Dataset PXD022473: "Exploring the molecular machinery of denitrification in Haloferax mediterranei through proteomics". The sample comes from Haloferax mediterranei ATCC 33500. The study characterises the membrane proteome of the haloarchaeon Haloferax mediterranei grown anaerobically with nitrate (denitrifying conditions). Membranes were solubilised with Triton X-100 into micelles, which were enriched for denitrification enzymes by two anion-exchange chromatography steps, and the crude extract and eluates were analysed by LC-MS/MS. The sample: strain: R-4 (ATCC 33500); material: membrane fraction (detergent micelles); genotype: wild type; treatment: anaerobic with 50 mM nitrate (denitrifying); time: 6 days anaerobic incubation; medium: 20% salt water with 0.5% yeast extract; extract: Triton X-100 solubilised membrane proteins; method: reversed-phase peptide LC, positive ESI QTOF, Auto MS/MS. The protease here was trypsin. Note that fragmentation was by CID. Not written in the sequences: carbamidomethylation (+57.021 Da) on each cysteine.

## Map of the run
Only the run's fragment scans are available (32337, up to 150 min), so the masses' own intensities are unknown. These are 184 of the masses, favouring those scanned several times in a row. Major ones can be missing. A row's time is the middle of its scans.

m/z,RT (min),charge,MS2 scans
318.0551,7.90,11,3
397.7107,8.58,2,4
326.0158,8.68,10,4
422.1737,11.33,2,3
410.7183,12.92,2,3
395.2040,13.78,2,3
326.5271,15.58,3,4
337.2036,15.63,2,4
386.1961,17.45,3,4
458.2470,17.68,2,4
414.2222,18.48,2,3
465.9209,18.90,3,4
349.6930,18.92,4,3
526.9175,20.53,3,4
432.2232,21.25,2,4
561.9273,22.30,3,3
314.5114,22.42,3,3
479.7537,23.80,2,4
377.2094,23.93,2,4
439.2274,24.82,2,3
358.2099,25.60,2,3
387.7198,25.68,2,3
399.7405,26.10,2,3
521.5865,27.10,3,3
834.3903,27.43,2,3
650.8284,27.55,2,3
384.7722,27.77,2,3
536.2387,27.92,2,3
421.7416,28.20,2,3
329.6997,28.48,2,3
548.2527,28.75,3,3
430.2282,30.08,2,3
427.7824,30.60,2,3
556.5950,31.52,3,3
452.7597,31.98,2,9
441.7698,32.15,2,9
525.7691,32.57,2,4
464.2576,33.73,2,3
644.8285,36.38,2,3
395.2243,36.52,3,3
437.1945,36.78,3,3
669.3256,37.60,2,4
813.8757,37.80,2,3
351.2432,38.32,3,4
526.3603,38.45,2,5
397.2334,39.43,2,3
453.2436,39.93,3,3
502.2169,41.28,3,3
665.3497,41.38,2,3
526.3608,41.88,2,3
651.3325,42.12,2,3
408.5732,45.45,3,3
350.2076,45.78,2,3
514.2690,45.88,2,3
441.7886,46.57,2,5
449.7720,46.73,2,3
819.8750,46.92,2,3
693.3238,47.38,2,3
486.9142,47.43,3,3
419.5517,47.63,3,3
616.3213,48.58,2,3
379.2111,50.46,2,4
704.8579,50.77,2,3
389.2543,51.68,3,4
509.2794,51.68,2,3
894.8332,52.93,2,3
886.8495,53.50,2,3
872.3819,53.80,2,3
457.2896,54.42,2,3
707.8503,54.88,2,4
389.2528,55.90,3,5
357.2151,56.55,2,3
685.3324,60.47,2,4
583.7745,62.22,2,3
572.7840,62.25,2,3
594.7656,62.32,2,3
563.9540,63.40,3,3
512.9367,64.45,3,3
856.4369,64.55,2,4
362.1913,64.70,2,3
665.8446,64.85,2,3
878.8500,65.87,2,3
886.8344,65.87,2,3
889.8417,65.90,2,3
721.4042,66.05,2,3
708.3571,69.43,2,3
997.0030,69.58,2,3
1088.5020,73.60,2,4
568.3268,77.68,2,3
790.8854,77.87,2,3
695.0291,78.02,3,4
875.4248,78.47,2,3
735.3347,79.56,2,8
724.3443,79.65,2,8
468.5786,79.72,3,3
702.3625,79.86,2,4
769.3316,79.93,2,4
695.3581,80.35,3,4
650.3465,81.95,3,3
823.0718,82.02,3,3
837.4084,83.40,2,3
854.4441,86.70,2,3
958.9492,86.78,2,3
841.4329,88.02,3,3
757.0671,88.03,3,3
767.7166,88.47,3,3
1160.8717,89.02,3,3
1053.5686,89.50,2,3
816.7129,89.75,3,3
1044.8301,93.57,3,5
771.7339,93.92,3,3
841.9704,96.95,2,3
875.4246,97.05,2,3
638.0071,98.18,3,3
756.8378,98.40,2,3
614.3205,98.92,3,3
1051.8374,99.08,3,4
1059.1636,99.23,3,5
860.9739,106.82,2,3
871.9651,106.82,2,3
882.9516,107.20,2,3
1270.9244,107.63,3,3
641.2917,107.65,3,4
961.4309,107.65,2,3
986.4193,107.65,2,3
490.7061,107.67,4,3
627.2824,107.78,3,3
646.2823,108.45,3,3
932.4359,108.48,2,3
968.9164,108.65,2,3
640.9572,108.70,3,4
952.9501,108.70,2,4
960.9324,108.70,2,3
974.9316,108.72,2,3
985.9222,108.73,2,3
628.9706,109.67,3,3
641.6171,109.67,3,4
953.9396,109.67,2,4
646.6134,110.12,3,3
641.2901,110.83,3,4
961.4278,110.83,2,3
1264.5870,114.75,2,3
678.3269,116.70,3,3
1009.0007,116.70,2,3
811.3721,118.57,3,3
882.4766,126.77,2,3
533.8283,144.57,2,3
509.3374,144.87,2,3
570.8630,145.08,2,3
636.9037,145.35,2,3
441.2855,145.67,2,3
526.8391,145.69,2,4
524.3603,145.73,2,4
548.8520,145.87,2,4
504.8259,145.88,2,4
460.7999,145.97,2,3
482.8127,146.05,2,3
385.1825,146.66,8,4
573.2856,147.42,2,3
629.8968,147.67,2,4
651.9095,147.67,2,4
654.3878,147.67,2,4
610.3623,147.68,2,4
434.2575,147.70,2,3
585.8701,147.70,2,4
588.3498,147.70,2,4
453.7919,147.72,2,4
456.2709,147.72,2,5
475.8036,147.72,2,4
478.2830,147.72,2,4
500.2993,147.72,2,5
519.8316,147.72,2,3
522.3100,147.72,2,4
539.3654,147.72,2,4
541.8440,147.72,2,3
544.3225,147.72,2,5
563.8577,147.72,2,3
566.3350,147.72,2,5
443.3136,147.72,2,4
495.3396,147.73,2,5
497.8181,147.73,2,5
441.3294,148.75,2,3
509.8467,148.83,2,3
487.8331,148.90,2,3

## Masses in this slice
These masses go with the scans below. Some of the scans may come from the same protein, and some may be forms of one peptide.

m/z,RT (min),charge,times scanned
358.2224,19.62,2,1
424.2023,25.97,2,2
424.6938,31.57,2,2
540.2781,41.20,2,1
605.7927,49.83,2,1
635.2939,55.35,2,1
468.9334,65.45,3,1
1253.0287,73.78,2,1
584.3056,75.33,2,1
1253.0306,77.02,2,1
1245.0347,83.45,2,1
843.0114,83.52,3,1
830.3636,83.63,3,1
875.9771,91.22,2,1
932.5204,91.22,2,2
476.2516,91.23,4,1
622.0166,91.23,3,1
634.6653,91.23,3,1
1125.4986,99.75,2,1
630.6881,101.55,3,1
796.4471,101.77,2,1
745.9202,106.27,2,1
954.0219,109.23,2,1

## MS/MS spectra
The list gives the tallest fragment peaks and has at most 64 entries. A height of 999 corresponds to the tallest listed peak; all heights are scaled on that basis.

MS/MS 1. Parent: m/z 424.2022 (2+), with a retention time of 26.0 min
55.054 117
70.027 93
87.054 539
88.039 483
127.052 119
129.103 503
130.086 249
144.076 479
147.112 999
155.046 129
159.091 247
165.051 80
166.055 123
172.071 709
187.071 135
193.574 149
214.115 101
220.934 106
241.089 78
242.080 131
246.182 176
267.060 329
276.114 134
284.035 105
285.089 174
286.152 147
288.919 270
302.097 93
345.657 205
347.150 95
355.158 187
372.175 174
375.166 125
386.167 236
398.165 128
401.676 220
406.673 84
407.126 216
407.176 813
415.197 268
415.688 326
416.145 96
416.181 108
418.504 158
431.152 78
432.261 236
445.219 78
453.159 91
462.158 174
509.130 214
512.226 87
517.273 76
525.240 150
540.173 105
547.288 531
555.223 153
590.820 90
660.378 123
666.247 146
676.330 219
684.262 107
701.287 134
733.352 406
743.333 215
Possible peptides:
#1 NGEDWVK	confident, 99%
Source protein: DUF4013 domain-containing protein (HFX_2876, I3R8I6)
Explained peaks:
* 147.11 = y1
* 246.18 = y2
* 432.26 = y3
* 547.29 = y4
* 676.33 = y5
* 733.35 = y6
* 172.07 = b2
* 416.15 = b4
* 701.29 = b6
* 129.10 = y1-H2O
* 130.09 = y1-NH3
* 155.05 = b2-NH3
* 684.26 = b6-NH3
* 87.05 = a1
* 144.08 = a2
* 415.20 = parent-H2O^2+
* 415.69 = parent-NH3^2+
* 187.07 = int. GE
* 302.10 = int. GED
* 88.04 = immonium D
* 159.09 = immonium W

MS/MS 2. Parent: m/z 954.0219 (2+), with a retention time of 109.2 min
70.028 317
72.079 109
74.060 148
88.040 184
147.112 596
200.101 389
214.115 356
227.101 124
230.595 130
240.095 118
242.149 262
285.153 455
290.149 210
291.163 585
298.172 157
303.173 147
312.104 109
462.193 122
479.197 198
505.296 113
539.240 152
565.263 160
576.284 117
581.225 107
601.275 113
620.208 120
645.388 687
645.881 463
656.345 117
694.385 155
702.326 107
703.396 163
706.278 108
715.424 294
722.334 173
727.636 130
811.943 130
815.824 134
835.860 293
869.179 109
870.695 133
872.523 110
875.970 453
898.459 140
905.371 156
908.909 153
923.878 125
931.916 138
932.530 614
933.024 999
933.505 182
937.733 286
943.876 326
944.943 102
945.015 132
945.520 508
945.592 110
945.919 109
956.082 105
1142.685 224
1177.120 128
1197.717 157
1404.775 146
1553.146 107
Possible peptides:
#1 (+43.01)-IGAAFDFGTLRPILTSGK	fairly confident, 90%
Source protein: DUF4013 domain-containing protein (HFX_2876, I3R8I6)
Explained peaks:
* 147.11 = y1
* 291.16 = y3
* 505.30 = y5
* 715.42 = y7
* 1142.69 = y11
* 645.39 = y12^2+
* 1404.78 = y13
* 811.94 = y15^2+
* 875.97 = y17^2+
* 214.12 = b2
* 285.15 = b3
* 694.39 = y13-NH3^2+
* 945.02 = parent-H2O^2+
* 945.52 = parent-NH3^2+
* 200.10 = int. GAA
* 290.15 = int. AAF
* 74.06 = immonium T
* 88.04 = immonium D

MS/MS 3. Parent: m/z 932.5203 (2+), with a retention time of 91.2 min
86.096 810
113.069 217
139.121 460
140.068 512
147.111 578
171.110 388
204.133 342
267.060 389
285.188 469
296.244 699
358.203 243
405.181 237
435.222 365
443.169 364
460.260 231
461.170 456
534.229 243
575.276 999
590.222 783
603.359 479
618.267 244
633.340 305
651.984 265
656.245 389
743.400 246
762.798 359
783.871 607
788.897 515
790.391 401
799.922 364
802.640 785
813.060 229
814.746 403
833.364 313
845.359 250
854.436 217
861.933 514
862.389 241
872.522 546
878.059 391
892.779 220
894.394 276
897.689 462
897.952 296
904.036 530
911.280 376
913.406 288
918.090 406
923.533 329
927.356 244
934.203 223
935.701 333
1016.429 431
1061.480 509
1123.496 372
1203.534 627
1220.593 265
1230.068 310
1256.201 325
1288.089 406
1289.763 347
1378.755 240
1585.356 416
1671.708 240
Possible peptides:
#1 IGAAFDFGTLRPILTSGK	fairly confident, 90%
Source protein: DUF4013 domain-containing protein (HFX_2876, I3R8I6)
Explained peaks:
* 147.11 = y1
* 204.13 = y2
* 1289.76 = y12
* 171.11 = b2
* 460.26 = b5
* 575.28 = b6
* 862.39 = b9-H2O
* 86.10 = immonium L/I

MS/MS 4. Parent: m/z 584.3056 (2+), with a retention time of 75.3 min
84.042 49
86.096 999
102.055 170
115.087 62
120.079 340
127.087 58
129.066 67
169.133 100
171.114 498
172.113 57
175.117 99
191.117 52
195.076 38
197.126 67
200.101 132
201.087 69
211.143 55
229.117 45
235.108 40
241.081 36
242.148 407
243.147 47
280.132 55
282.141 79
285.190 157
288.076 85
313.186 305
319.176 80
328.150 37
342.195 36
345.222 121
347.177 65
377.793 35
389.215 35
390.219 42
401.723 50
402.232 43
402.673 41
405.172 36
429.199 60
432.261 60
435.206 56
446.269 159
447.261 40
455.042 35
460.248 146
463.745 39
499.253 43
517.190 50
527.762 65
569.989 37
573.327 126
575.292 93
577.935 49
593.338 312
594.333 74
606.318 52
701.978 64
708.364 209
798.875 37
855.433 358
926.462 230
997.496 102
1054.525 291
Possible peptides:
#1 IGAAFDFGTLR	fairly confident, 90%
Source protein: DUF4013 domain-containing protein (HFX_2876, I3R8I6)
Explained peaks:
* 175.12 = y1
* 446.27 = y4
* 593.34 = y5
* 708.36 = y6
* 855.43 = y7
* 926.46 = y8
* 463.75 = y8^2+
* 997.50 = y9
* 499.25 = y9^2+
* 1054.53 = y10
* 527.76 = y10^2+
* 171.11 = b2
* 242.15 = b3
* 313.19 = b4
* 460.25 = b5
* 575.29 = b6
* 285.19 = a4
* 432.26 = a5
* 129.07 = int. GA
* 200.10 = int. GAA
* 405.17 = int. AAFD
* 86.10 = immonium L/I
* 120.08 = immonium F

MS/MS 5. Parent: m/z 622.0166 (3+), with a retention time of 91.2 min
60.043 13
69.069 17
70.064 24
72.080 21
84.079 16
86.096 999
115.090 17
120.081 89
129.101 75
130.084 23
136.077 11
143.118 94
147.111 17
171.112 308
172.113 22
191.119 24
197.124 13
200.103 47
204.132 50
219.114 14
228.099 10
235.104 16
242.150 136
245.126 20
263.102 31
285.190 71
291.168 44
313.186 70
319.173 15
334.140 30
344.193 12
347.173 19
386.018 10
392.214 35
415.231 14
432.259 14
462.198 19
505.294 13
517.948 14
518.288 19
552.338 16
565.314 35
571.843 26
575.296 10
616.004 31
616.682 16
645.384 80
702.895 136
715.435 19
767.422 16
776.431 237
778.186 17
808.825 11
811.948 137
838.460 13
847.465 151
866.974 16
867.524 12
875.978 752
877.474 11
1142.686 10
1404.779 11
The same neutral mass as scan 3, at another charge and at about the same time. Recurring here: scan 3's b2, y1 and y2.
Possible peptides:
#1 IGAAFDFGTLRPILTSGK	confident, 99%
Source protein: DUF4013 domain-containing protein (HFX_2876, I3R8I6)
Explained peaks:
* 147.11 = y1
* 204.13 = y2
* 291.17 = y3
* 392.21 = y4
* 505.29 = y5
* 715.44 = y7
* 1142.69 = y11
* 571.84 = y11^2+
* 645.38 = y12^2+
* 1404.78 = y13
* 702.90 = y13^2+
* 776.43 = y14^2+
* 811.95 = y15^2+
* 847.47 = y16^2+
* 565.31 = y16^3+
* 875.98 = y17^2+
* 171.11 = b2
* 242.15 = b3
* 313.19 = b4
* 575.30 = b11^2+
* 129.10 = y1-H2O
* 130.08 = y1-NH3
* 767.42 = y14-H2O^2+
* 838.46 = y16-H2O^2+
* 866.97 = y17-H2O^2+
* 143.12 = a2
* 285.19 = a4
* 616.00 = parent-H2O^3+
* 191.12 = int. AF-CO
* 200.10 = int. GAA
* 219.11 = int. AF
* 263.10 = int. FD
* 334.14 = int. AFD
* 347.17 = int. GAAF
* 60.04 = immonium S
* 70.06 = immonium P
* 86.10 = immonium L/I
* 120.08 = immonium F
* 172.11 = b2 M+1

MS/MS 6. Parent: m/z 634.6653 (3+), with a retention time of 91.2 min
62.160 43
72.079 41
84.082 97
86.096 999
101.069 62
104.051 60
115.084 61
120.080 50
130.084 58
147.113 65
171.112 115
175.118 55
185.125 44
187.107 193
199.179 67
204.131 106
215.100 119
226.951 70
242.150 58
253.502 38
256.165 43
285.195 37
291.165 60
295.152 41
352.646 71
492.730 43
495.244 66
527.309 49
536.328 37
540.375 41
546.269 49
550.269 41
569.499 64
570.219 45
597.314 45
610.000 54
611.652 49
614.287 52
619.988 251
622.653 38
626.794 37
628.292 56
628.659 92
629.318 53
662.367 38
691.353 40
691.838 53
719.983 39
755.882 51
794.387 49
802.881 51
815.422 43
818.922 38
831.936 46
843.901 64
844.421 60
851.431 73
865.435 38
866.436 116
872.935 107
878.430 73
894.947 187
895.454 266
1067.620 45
Possible peptides:
#1 IGAAFDFGTLRPILTSGK with a calcium ion in place of two protons (+37.947 Da) (unlocalised)	tentative, 40%
Source protein: DUF4013 domain-containing protein (HFX_2876, I3R8I6), if the peptide is right
Explained peaks:
* 147.11 = y1
* 204.13 = y2
* 291.17 = y3
* 866.44 = y16^2+
* 894.95 = y17^2+
* 171.11 = b2
* 242.15 = b3
* 755.88 = b14^2+
* 878.43 = b17^2+
* 130.08 = y1-NH3
* 187.11 = y2-NH3
* 628.66 = parent-H2O^3+
* 84.08 = immonium K-NH3
* 86.10 = immonium L/I
* 120.08 = immonium F
* 895.45 = y17^2+ M+1

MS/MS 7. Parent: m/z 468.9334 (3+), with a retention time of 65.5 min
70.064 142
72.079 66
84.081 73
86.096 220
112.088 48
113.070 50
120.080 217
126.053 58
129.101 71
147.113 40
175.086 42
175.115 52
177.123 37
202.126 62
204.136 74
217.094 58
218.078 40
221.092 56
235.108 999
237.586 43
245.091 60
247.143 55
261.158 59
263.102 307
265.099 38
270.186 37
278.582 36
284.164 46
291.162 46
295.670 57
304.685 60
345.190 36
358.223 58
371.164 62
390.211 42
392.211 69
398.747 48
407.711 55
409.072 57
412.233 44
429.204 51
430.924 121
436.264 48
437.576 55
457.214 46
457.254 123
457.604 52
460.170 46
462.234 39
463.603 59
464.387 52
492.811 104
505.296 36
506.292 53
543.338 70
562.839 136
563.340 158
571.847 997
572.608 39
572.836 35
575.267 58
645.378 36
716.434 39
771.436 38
Compared with scan 5, this peptide measures about 459.25 Da lighter. The peaks in common include that scan's y1, y2, y3, y4, y5, y11^2+ and y12^2+.
Possible peptides:
#1 DFGTLRPILTSGK	confident, 99%
Source protein: DUF4013 domain-containing protein (HFX_2876, I3R8I6)
Explained peaks:
* 147.11 = y1
* 204.14 = y2
* 291.16 = y3
* 392.21 = y4
* 505.30 = y5
* 358.22 = y7^2+
* 436.26 = y8^2+
* 492.81 = y9^2+
* 543.34 = y10^2+
* 571.85 = y11^2+
* 645.38 = y12^2+
* 263.10 = b2
* 129.10 = y1-H2O
* 562.84 = y11-H2O^2+
* 563.34 = y11-NH3^2+
* 245.09 = b2-H2O
* 235.11 = a2
* 70.06 = immonium P
* 84.08 = immonium K-NH3
* 86.10 = immonium L/I
* 112.09 = immonium R-NH3
* 120.08 = immonium F

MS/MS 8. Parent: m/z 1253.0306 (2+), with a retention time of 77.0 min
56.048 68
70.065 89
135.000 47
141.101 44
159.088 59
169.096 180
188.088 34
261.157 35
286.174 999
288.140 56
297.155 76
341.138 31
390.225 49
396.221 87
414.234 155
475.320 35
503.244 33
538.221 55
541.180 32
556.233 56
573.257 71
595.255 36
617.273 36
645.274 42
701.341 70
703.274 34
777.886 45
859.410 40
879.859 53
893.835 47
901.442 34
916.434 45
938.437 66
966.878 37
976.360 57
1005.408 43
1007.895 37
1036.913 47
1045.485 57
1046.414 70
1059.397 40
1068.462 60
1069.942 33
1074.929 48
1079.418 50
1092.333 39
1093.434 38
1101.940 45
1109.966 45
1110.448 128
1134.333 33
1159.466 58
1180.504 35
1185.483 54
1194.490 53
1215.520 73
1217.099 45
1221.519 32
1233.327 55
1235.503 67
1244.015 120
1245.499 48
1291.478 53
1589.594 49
Possible peptides:
#1 TWGDLHDIEMM(+15.99)DEGGTTGEQPAV	leaning, 75%
#2 TWGDLHDIEM(+15.99)MDEGGTTGEQPAV	doubtful, 15%
The site of the modification is ambiguous.
Source protein: DUF4013 domain-containing protein (HFX_2876, I3R8I6)
Explained peaks (top candidate):
* 286.17 = y3
* 414.23 = y4
* 701.34 = y7
* 859.41 = y9
* 916.43 = y10
* 1045.49 = y11
* 573.26 = b5
* 938.44 = b8
* 1589.59 = b13
* 1046.41 = b19^2+
* 1110.45 = b20^2+
* 1194.49 = b22^2+
* 396.22 = y4-H2O
* 1180.50 = b10-H2O
* 1101.94 = b20-NH3^2+
* 1185.48 = b22-H2O^2+
* 1244.02 = parent-H2O^2+
* 141.10 = int. PA-CO
* 169.10 = int. PA
* 297.16 = int. QPA
* 70.07 = immonium P

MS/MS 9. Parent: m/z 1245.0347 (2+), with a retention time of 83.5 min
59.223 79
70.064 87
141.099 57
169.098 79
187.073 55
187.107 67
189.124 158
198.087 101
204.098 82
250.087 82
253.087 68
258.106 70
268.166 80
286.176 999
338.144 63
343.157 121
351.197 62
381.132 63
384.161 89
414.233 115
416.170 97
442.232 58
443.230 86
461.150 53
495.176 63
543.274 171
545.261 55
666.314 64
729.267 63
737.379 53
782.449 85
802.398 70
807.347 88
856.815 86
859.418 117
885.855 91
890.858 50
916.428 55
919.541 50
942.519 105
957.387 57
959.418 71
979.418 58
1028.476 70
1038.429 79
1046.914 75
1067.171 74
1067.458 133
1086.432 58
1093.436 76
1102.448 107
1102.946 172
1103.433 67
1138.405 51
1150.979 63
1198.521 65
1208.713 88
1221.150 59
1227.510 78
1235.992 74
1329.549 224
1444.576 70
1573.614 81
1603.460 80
Possible peptides:
#1 TWGDLHDIEMMDEGGTTGEQPAV	fairly confident, 90%
Source protein: DUF4013 domain-containing protein (HFX_2876, I3R8I6)
Explained peaks:
* 189.12 = y2
* 286.18 = y3
* 414.23 = y4
* 543.27 = y5
* 802.40 = y8
* 859.42 = y9
* 916.43 = y10
* 1198.52 = b10
* 1329.55 = b11
* 1444.58 = b12
* 1573.61 = b13
* 1038.43 = b19^2+
* 1102.45 = b20^2+
* 1150.98 = b21^2+
* 268.17 = y3-H2O
* 807.35 = b7-H2O
* 885.86 = b16-H2O^2+
* 1093.44 = b20-H2O^2+
* 169.10 = int. PA
* 187.07 = int. EG
* 258.11 = int. EQ
* 70.06 = immonium P
* 1102.95 = b20^2+ M+1

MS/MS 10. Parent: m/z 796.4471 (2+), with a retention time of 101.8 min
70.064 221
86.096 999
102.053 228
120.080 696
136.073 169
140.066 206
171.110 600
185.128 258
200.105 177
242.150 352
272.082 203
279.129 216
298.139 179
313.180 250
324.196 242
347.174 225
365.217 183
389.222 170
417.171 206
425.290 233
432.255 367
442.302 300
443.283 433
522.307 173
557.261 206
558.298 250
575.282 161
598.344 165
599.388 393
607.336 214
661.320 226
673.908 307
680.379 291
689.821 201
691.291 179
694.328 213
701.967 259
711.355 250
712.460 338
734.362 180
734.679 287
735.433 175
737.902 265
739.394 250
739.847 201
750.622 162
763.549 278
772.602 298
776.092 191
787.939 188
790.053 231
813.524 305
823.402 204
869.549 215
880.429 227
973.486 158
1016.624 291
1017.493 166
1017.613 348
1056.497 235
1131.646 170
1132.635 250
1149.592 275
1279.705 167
Compared with scan 3, this peptide measures about 272.15 Da lighter. Recurring here: that scan's b2 and b6. Moved by the same mass: that scan's y12 to 1017.61 (y9 here).
Possible peptides:
#1 IGAAFDFGTLRPILT	confident, 99%
Source protein: DUF4013 domain-containing protein (HFX_2876, I3R8I6)
Explained peaks:
* 443.28 = y4
* 599.39 = y5
* 712.46 = y6
* 813.52 = y7
* 1017.61 = y9
* 1132.64 = y10
* 1279.71 = y11
* 171.11 = b2
* 242.15 = b3
* 575.28 = b6
* 880.43 = b9
* 1149.59 = b11
* 680.38 = b13^2+
* 102.05 = y1-H2O
* 558.30 = y10-NH3^2+
* 557.26 = b6-H2O
* 787.94 = parent-NH3^2+
* 200.11 = int. GAA
* 347.17 = int. GAAF
* 70.06 = immonium P
* 86.10 = immonium L/I
* 120.08 = immonium F

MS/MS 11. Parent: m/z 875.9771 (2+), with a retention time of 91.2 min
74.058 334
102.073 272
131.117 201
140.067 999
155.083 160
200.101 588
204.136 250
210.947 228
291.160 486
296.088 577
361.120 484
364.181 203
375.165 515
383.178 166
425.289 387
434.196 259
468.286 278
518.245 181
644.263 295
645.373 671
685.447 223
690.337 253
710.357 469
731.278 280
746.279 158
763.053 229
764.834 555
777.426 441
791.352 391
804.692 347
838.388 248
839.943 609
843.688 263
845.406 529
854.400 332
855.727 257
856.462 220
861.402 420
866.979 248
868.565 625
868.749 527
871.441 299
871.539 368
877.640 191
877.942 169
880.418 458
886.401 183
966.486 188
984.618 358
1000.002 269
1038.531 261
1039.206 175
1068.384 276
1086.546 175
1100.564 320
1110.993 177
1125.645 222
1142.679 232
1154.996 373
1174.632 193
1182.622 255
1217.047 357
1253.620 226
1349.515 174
Possible peptides:
#1 GAAFDFGTLRPILTSGK	tentative, 40%
Source protein: DUF4013 domain-containing protein (HFX_2876, I3R8I6), if the peptide is right
Explained peaks:
* 204.14 = y2
* 871.54 = y8
* 984.62 = y9
* 1142.68 = y11
* 645.37 = y12^2+
* 200.10 = b3
* 880.42 = b9
* 1125.65 = y11-NH3
* 866.98 = parent-H2O^2+

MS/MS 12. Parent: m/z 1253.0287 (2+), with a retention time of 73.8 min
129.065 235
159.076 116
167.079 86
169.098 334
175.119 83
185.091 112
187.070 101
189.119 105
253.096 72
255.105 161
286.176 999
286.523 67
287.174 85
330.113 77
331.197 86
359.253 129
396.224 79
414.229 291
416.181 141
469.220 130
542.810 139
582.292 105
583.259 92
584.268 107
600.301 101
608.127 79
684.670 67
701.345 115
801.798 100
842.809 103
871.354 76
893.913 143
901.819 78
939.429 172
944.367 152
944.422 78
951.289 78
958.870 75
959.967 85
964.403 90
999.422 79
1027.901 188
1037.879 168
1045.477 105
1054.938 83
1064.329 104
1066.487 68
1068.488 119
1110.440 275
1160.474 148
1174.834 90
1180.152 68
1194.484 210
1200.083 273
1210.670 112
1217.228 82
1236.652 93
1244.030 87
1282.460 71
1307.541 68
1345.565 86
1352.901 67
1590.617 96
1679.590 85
Compared with scan 9, this peptide measures about 15.99 Da heavier. Shared peaks include that scan's y3 and y4. Moved by the same mass, divided by the ion's charge: that scan's b11 to 1345.57, b20^2+ to 1110.44.
Possible peptides:
#1 TWGDLHDIEMM(+15.99)DEGGTTGEQPAV	leaning, 65%
#2 TWGDLHDIEM(+15.99)MDEGGTTGEQPAV	doubtful, 20%
The site of the modification is ambiguous.
Source protein: DUF4013 domain-containing protein (HFX_2876, I3R8I6)
Explained peaks (top candidate):
* 286.18 = y3
* 414.23 = y4
* 600.30 = y6
* 701.35 = y7
* 1045.48 = y11
* 1307.54 = y13
* 1345.57 = b11
* 1110.44 = b20^2+
* 1194.48 = b22^2+
* 396.22 = y4-H2O
* 582.29 = y6-H2O
* 944.37 = b17-H2O^2+
* 1244.03 = parent-H2O^2+

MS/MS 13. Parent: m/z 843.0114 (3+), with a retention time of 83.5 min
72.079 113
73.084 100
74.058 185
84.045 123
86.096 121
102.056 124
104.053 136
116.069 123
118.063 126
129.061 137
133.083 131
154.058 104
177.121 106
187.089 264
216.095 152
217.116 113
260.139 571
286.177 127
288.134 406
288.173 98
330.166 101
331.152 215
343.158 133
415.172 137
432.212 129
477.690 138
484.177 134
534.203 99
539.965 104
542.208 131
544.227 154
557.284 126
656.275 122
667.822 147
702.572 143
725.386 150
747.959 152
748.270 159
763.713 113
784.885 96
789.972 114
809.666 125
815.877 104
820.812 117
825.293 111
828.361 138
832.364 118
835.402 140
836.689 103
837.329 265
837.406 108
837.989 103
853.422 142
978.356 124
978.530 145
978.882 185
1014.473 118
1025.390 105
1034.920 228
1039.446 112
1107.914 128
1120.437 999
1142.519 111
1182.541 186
Possible peptides: unassigned

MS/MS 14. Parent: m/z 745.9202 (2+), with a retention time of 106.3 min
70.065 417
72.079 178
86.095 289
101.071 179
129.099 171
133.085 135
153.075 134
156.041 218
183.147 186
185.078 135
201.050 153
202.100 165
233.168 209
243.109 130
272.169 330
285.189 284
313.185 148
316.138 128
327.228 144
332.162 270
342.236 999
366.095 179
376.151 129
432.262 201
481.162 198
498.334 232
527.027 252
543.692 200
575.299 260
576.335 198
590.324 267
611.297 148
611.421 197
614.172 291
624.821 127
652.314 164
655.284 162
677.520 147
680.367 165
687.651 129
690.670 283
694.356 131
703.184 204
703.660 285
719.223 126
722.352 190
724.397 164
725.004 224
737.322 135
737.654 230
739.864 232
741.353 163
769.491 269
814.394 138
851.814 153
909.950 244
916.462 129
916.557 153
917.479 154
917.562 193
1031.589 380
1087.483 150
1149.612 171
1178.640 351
Compared with scan 10, the neutral mass is about 101.05 Da lighter. Recurring here: that scan's b11 and b13^2+. Moved by the same mass: scan 10's y4 to 342.24 (y3 here), y5 to 498.33 (y4 here), y6 to 611.42 (y5 here), y9 to 916.56 (y8 here), y10 to 1031.59 (y9 here).
Possible peptides:
#1 IGAAFDFGTLRPIL	confident, 99%
Source protein: DUF4013 domain-containing protein (HFX_2876, I3R8I6)
Explained peaks:
* 342.24 = y3
* 498.33 = y4
* 611.42 = y5
* 769.49 = y7
* 916.56 = y8
* 1031.59 = y9
* 1178.64 = y10
* 313.19 = b4
* 722.35 = b7
* 1149.61 = b11
* 575.30 = b11^2+
* 680.37 = b13^2+
* 285.19 = a4
* 694.36 = a7
* 70.07 = immonium P
* 86.10 = immonium L/I

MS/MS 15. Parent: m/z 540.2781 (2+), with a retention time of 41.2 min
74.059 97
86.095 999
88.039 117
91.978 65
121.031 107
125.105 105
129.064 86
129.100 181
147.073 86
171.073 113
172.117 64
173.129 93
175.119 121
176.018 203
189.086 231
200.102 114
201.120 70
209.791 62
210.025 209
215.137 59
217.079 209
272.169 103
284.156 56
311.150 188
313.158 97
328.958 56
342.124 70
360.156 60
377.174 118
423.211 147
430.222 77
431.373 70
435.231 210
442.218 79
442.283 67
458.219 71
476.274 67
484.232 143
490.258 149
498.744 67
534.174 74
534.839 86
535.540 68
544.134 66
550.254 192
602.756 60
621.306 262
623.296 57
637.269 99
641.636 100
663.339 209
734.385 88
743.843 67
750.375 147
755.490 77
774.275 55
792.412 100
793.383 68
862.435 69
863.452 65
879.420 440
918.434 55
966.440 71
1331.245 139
Possible peptides:
#1 LSESIDYPR	fairly confident, 90%
Source protein: DUF4013 domain-containing protein (HFX_2876, I3R8I6)
Explained peaks:
* 175.12 = y1
* 272.17 = y2
* 435.23 = y3
* 550.25 = y4
* 663.34 = y5
* 750.38 = y6
* 879.42 = y7
* 966.44 = y8
* 201.12 = b2
* 173.13 = a2
* 86.10 = immonium L/I
* 88.04 = immonium D

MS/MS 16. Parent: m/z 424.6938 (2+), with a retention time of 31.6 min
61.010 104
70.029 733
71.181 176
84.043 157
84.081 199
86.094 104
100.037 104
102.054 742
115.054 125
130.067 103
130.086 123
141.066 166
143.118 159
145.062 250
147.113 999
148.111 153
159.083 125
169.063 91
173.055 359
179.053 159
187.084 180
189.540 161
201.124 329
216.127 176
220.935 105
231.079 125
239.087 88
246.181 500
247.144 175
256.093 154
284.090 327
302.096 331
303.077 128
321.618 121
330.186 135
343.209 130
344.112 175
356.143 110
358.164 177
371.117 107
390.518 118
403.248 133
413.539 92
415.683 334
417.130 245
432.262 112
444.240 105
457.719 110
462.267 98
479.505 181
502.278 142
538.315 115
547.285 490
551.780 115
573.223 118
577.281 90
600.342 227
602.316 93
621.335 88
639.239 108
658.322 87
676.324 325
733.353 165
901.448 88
Against scan 1, the neutral mass is about 0.98 Da heavier. Shared peaks include scan 1's y1, y2, y3, y4, y5 and y6. Moved by the same mass: that scan's b2 to 173.06, b4 to 417.13.
Possible peptides:
#1 N(+0.98)GEDWVK	confident, 99%
Source protein: DUF4013 domain-containing protein (HFX_2876, I3R8I6)
Explained peaks:
* 147.11 = y1
* 246.18 = y2
* 432.26 = y3
* 547.29 = y4
* 676.32 = y5
* 733.35 = y6
* 173.06 = b2
* 302.10 = b3
* 417.13 = b4
* 130.09 = y1-NH3
* 658.32 = y5-H2O
* 284.09 = b3-H2O
* 145.06 = a2
* 415.68 = parent-H2O^2+
* 84.04 = immonium E-H2O
* 84.08 = immonium K-NH3
* 102.05 = immonium E

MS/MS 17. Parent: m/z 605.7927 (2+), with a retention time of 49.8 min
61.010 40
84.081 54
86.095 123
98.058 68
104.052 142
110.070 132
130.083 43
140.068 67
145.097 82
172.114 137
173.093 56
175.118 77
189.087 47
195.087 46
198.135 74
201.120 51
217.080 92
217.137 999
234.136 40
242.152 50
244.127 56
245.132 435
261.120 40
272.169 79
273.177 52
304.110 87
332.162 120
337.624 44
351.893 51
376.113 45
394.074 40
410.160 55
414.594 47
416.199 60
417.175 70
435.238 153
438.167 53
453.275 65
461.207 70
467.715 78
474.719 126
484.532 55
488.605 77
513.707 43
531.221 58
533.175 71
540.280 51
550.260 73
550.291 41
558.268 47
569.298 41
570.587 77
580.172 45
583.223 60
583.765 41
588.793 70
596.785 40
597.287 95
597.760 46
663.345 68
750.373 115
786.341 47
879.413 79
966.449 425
Against scan 15, this peptide measures about 131.03 Da heavier. The peaks in common include that scan's y1, y2, y3, y4, y5, y6, y7 and y8.
Possible peptides:
#1 MLSESIDYPR	confident, 99%
Source protein: DUF4013 domain-containing protein (HFX_2876, I3R8I6)
Explained peaks:
* 175.12 = y1
* 272.17 = y2
* 435.24 = y3
* 550.26 = y4
* 663.35 = y5
* 750.37 = y6
* 879.41 = y7
* 966.45 = y8
* 540.28 = y9^2+
* 245.13 = b2
* 332.16 = b3
* 461.21 = b4
* 474.72 = y8-H2O^2+
* 217.14 = a2
* 596.79 = parent-H2O^2+
* 597.29 = parent-NH3^2+
* 189.09 = int. SE-CO
* 217.08 = int. SE
* 261.12 = int. YP
* 86.10 = immonium L/I
* 104.05 = immonium M

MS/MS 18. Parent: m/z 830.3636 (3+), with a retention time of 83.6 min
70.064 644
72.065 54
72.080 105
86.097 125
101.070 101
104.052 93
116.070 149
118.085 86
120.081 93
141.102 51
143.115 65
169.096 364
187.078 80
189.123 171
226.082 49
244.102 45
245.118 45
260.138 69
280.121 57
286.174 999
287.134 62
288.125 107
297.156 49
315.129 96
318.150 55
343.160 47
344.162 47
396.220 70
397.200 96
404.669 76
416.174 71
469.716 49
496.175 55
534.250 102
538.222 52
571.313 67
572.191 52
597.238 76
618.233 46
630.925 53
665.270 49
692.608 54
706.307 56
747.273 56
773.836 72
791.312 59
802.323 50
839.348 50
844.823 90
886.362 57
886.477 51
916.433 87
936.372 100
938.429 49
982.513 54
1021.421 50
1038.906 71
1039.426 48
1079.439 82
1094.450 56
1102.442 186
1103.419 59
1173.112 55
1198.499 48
The same neutral mass as scan 9, at another charge and at about the same time. Shared peaks include that scan's b10, b20^2+, y2, y3 and y10.
Possible peptides:
#1 TWGDLHDIEMMDEGGTTGEQPAV	fairly confident, 90%
Source protein: DUF4013 domain-containing protein (HFX_2876, I3R8I6)
Explained peaks:
* 118.09 = y1
* 189.12 = y2
* 286.17 = y3
* 916.43 = y10
* 938.43 = b8
* 469.72 = b8^2+
* 1198.50 = b10
* 665.27 = b11^2+
* 1102.44 = b20^2+
* 396.22 = y4-H2O
* 397.20 = y4-NH3
* 936.37 = b17-H2O^2+
* 260.14 = a2
* 141.10 = int. PA-CO
* 169.10 = int. PA
* 297.16 = int. QPA
* 315.13 = int. GEQ
* 416.17 = int. TGEQ
* 70.06 = immonium P
* 72.08 = immonium V
* 86.10 = immonium L/I
* 101.07 = immonium Q
* 104.05 = immonium M

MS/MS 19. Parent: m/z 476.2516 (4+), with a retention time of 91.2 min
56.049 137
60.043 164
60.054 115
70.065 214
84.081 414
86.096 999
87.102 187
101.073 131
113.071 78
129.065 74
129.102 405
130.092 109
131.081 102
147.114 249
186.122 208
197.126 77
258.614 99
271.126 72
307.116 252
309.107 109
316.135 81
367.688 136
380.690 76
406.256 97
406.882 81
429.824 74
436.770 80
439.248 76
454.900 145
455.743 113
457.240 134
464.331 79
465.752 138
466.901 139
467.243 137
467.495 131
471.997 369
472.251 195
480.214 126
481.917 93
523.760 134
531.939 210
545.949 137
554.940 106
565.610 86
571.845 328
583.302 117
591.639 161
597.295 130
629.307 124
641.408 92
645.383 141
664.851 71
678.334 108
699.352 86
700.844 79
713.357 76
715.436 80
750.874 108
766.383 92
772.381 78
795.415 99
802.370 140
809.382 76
Possible peptides:
#1 IGAAFDFGTLRPILTSGK + a calcium ion in place of two protons (+37.947 Da) (site open)	tentative, 40%
Source protein: DUF4013 domain-containing protein (HFX_2876, I3R8I6), if the peptide is right
Explained peaks:
* 147.11 = y1
* 715.44 = y7
* 571.85 = y11^2+
* 645.38 = y12^2+
* 795.42 = y14^2+
* 699.35 = b13^2+
* 129.10 = y1-H2O
* 186.12 = y2-H2O
* 713.36 = y13-NH3^2+
* 472.00 = parent-NH3^4+
* 70.07 = immonium P
* 84.08 = immonium K-NH3
* 86.10 = immonium L/I
* 472.25 = parent-NH3^4+ M+1

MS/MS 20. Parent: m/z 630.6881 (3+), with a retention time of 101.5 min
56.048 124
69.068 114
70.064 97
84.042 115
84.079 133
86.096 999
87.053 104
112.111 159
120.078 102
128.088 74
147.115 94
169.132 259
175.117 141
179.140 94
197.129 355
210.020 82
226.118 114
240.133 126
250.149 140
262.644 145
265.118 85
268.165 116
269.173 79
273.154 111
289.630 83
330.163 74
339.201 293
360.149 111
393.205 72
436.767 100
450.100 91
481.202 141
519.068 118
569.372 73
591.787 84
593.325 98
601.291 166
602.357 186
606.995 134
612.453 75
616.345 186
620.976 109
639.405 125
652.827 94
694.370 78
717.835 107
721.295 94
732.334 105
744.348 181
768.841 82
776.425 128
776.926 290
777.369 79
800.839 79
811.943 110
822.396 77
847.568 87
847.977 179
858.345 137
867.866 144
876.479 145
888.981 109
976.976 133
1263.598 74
Possible peptides:
#1 (+26.02)-IGAAFDFGTLRPILTSGK	doubtful, 35%
Source protein: DUF4013 domain-containing protein (HFX_2876, I3R8I6), if the peptide is right
Explained peaks:
* 147.12 = y1
* 776.43 = y14^2+
* 811.94 = y15^2+
* 197.13 = b2
* 268.17 = b3
* 339.20 = b4
* 601.29 = b6
* 273.15 = y3-H2O
* 694.37 = y13-NH3^2+
* 112.11 = a1
* 169.13 = a2
* 70.06 = immonium P
* 86.10 = immonium L/I
* 120.08 = immonium F

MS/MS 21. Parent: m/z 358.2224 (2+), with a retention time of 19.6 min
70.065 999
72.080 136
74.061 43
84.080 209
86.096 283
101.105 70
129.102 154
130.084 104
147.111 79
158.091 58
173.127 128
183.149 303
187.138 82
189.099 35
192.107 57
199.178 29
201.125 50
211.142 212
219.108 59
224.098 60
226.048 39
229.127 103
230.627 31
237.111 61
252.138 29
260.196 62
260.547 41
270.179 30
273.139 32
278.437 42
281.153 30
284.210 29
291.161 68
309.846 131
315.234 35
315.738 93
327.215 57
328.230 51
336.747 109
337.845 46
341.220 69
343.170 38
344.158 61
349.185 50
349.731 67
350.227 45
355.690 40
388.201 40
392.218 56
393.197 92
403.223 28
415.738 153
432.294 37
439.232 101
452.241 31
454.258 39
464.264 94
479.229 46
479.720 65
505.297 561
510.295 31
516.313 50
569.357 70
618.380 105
Compared with scan 7, this peptide measures about 689.35 Da lighter. The peaks in common include that scan's y1, y3, y4 and y5.
Possible peptides:
#1 PILTSGK	confident, 98%
Source protein: DUF4013 domain-containing protein (HFX_2876, I3R8I6)
Explained peaks:
* 147.11 = y1
* 291.16 = y3
* 392.22 = y4
* 505.30 = y5
* 618.38 = y6
* 211.14 = b2
* 129.10 = y1-H2O
* 130.08 = y1-NH3
* 183.15 = a2
* 70.07 = immonium P
* 74.06 = immonium T
* 84.08 = immonium K-NH3
* 86.10 = immonium L/I

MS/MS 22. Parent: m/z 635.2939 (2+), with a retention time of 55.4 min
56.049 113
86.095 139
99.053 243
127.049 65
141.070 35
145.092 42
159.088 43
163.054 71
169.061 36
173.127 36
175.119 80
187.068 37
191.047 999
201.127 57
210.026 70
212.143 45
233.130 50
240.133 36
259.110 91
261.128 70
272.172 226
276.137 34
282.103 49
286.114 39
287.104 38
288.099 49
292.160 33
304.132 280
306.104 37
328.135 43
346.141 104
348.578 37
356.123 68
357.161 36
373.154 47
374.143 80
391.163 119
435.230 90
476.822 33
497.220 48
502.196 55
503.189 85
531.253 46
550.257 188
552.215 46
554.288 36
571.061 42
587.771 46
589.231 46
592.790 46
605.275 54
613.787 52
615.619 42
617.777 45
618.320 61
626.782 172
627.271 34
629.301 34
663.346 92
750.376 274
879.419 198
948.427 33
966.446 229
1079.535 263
Against scan 17, this peptide measures about 59.00 Da heavier. The peaks in common include that scan's y1, y2, y3, y4, y5, y6, y7 and y8. Shifted by that mass: scan 17's b2 to 304.13, b3 to 391.16.
Possible peptides:
#1 (+43.01)-M(+15.99)LSESIDYPR	fairly confident, 90%
Source protein: DUF4013 domain-containing protein (HFX_2876, I3R8I6)
Explained peaks:
* 175.12 = y1
* 272.17 = y2
* 435.23 = y3
* 550.26 = y4
* 663.35 = y5
* 750.38 = y6
* 879.42 = y7
* 966.45 = y8
* 1079.54 = y9
* 191.05 = b1
* 304.13 = b2
* 391.16 = b3
* 948.43 = y8-H2O
* 240.13 = b2-CH4SO
* 373.15 = b3-H2O
* 502.20 = b4-H2O
* 589.23 = b5-H2O
* 163.05 = a1
* 276.14 = a2
* 626.78 = parent-NH3^2+
* 86.10 = immonium L/I

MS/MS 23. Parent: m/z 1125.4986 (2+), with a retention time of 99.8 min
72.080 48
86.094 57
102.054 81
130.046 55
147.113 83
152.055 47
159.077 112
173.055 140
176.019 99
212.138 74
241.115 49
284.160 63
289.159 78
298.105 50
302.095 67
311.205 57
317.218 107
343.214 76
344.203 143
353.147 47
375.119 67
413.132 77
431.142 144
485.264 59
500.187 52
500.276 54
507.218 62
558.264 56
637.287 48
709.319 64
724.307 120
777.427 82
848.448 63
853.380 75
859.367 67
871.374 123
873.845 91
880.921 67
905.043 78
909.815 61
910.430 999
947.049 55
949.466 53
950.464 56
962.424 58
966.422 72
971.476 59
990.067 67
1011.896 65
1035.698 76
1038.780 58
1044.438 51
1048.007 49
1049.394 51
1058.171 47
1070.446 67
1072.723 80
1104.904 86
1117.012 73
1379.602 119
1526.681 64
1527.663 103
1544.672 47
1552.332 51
Possible peptides:
#1 GDEEPPVFDEWGDMTIDGLK	fairly confident, 90%
Source protein: DUF4013 domain-containing protein (HFX_2876, I3R8I6)
Explained peaks:
* 147.11 = y1
* 317.22 = y3
* 777.43 = y7
* 949.47 = y9
* 1379.60 = y12
* 1526.68 = y13
* 910.43 = y16^2+
* 173.06 = b2
* 302.10 = b3
* 431.14 = b4
* 724.31 = b7
* 871.37 = b8
* 966.42 = y17-NH3^2+
* 413.13 = b4-H2O
* 853.38 = b8-H2O
* 72.08 = immonium V
* 86.09 = immonium L/I
* 102.05 = immonium E
* 950.46 = y9 M+1

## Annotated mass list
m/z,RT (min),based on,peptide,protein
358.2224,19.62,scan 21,PILTSGK,DUF4013 domain-containing protein (I3R8I6)
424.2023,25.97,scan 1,NGEDWVK,DUF4013 domain-containing protein (I3R8I6)
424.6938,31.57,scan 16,N(+0.98)GEDWVK,DUF4013 domain-containing protein (I3R8I6)
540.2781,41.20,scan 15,LSESIDYPR,DUF4013 domain-containing protein (I3R8I6)
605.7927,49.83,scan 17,MLSESIDYPR,DUF4013 domain-containing protein (I3R8I6)
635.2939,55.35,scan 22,(+43.01)-M(+15.99)LSESIDYPR,DUF4013 domain-containing protein (I3R8I6)
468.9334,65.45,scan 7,DFGTLRPILTSGK,DUF4013 domain-containing protein (I3R8I6)
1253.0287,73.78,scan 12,TWGDLHDIEMM(+15.99)DEGGTTGEQPAV (site uncertain),DUF4013 domain-containing protein (I3R8I6)
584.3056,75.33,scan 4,IGAAFDFGTLR,DUF4013 domain-containing protein (I3R8I6)
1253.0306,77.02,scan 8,TWGDLHDIEMM(+15.99)DEGGTTGEQPAV (site uncertain),DUF4013 domain-containing protein (I3R8I6)
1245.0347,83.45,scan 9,TWGDLHDIEMMDEGGTTGEQPAV,DUF4013 domain-containing protein (I3R8I6)
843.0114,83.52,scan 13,not assigned,-
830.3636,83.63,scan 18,TWGDLHDIEMMDEGGTTGEQPAV,DUF4013 domain-containing protein (I3R8I6)
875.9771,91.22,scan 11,GAAFDFGTLRPILTSGK (only a guess),"DUF4013 domain-containing protein (I3R8I6), if the peptide is right"
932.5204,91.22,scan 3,IGAAFDFGTLRPILTSGK,DUF4013 domain-containing protein (I3R8I6)
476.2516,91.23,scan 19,IGAAFDFGTLRPILTSGK with a calcium ion in place of two protons (+37.947 Da) (unlocalised) (only a guess),"DUF4013 domain-containing protein (I3R8I6), if the peptide is right"
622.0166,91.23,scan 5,IGAAFDFGTLRPILTSGK,DUF4013 domain-containing protein (I3R8I6)
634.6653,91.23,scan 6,IGAAFDFGTLRPILTSGK with a calcium ion in place of two protons (+37.947 Da) (unlocalised) (only a guess),"DUF4013 domain-containing protein (I3R8I6), if the peptide is right"
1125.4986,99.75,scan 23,GDEEPPVFDEWGDMTIDGLK,DUF4013 domain-containing protein (I3R8I6)
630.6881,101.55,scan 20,(+26.02)-IGAAFDFGTLRPILTSGK (only a guess),"DUF4013 domain-containing protein (I3R8I6), if the peptide is right"
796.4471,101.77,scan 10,IGAAFDFGTLRPILT,DUF4013 domain-containing protein (I3R8I6)
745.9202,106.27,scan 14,IGAAFDFGTLRPIL,DUF4013 domain-containing protein (I3R8I6)
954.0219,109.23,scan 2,(+43.01)-IGAAFDFGTLRPILTSGK,DUF4013 domain-containing protein (I3R8I6)

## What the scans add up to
- Scans 1, 2, 3, 4, 5, 7, 8, 9, 10, 12, 14, 15, 16, 17, 18, 21, 22 and 23: 11 peptides of DUF4013 domain-containing protein (HFX_2876, I3R8I6). These scans cover residues 1-17, 52-71, 146-163 and 218-240 of its 240 residues. Scans 6, 11, 19 and 20 may belong here too.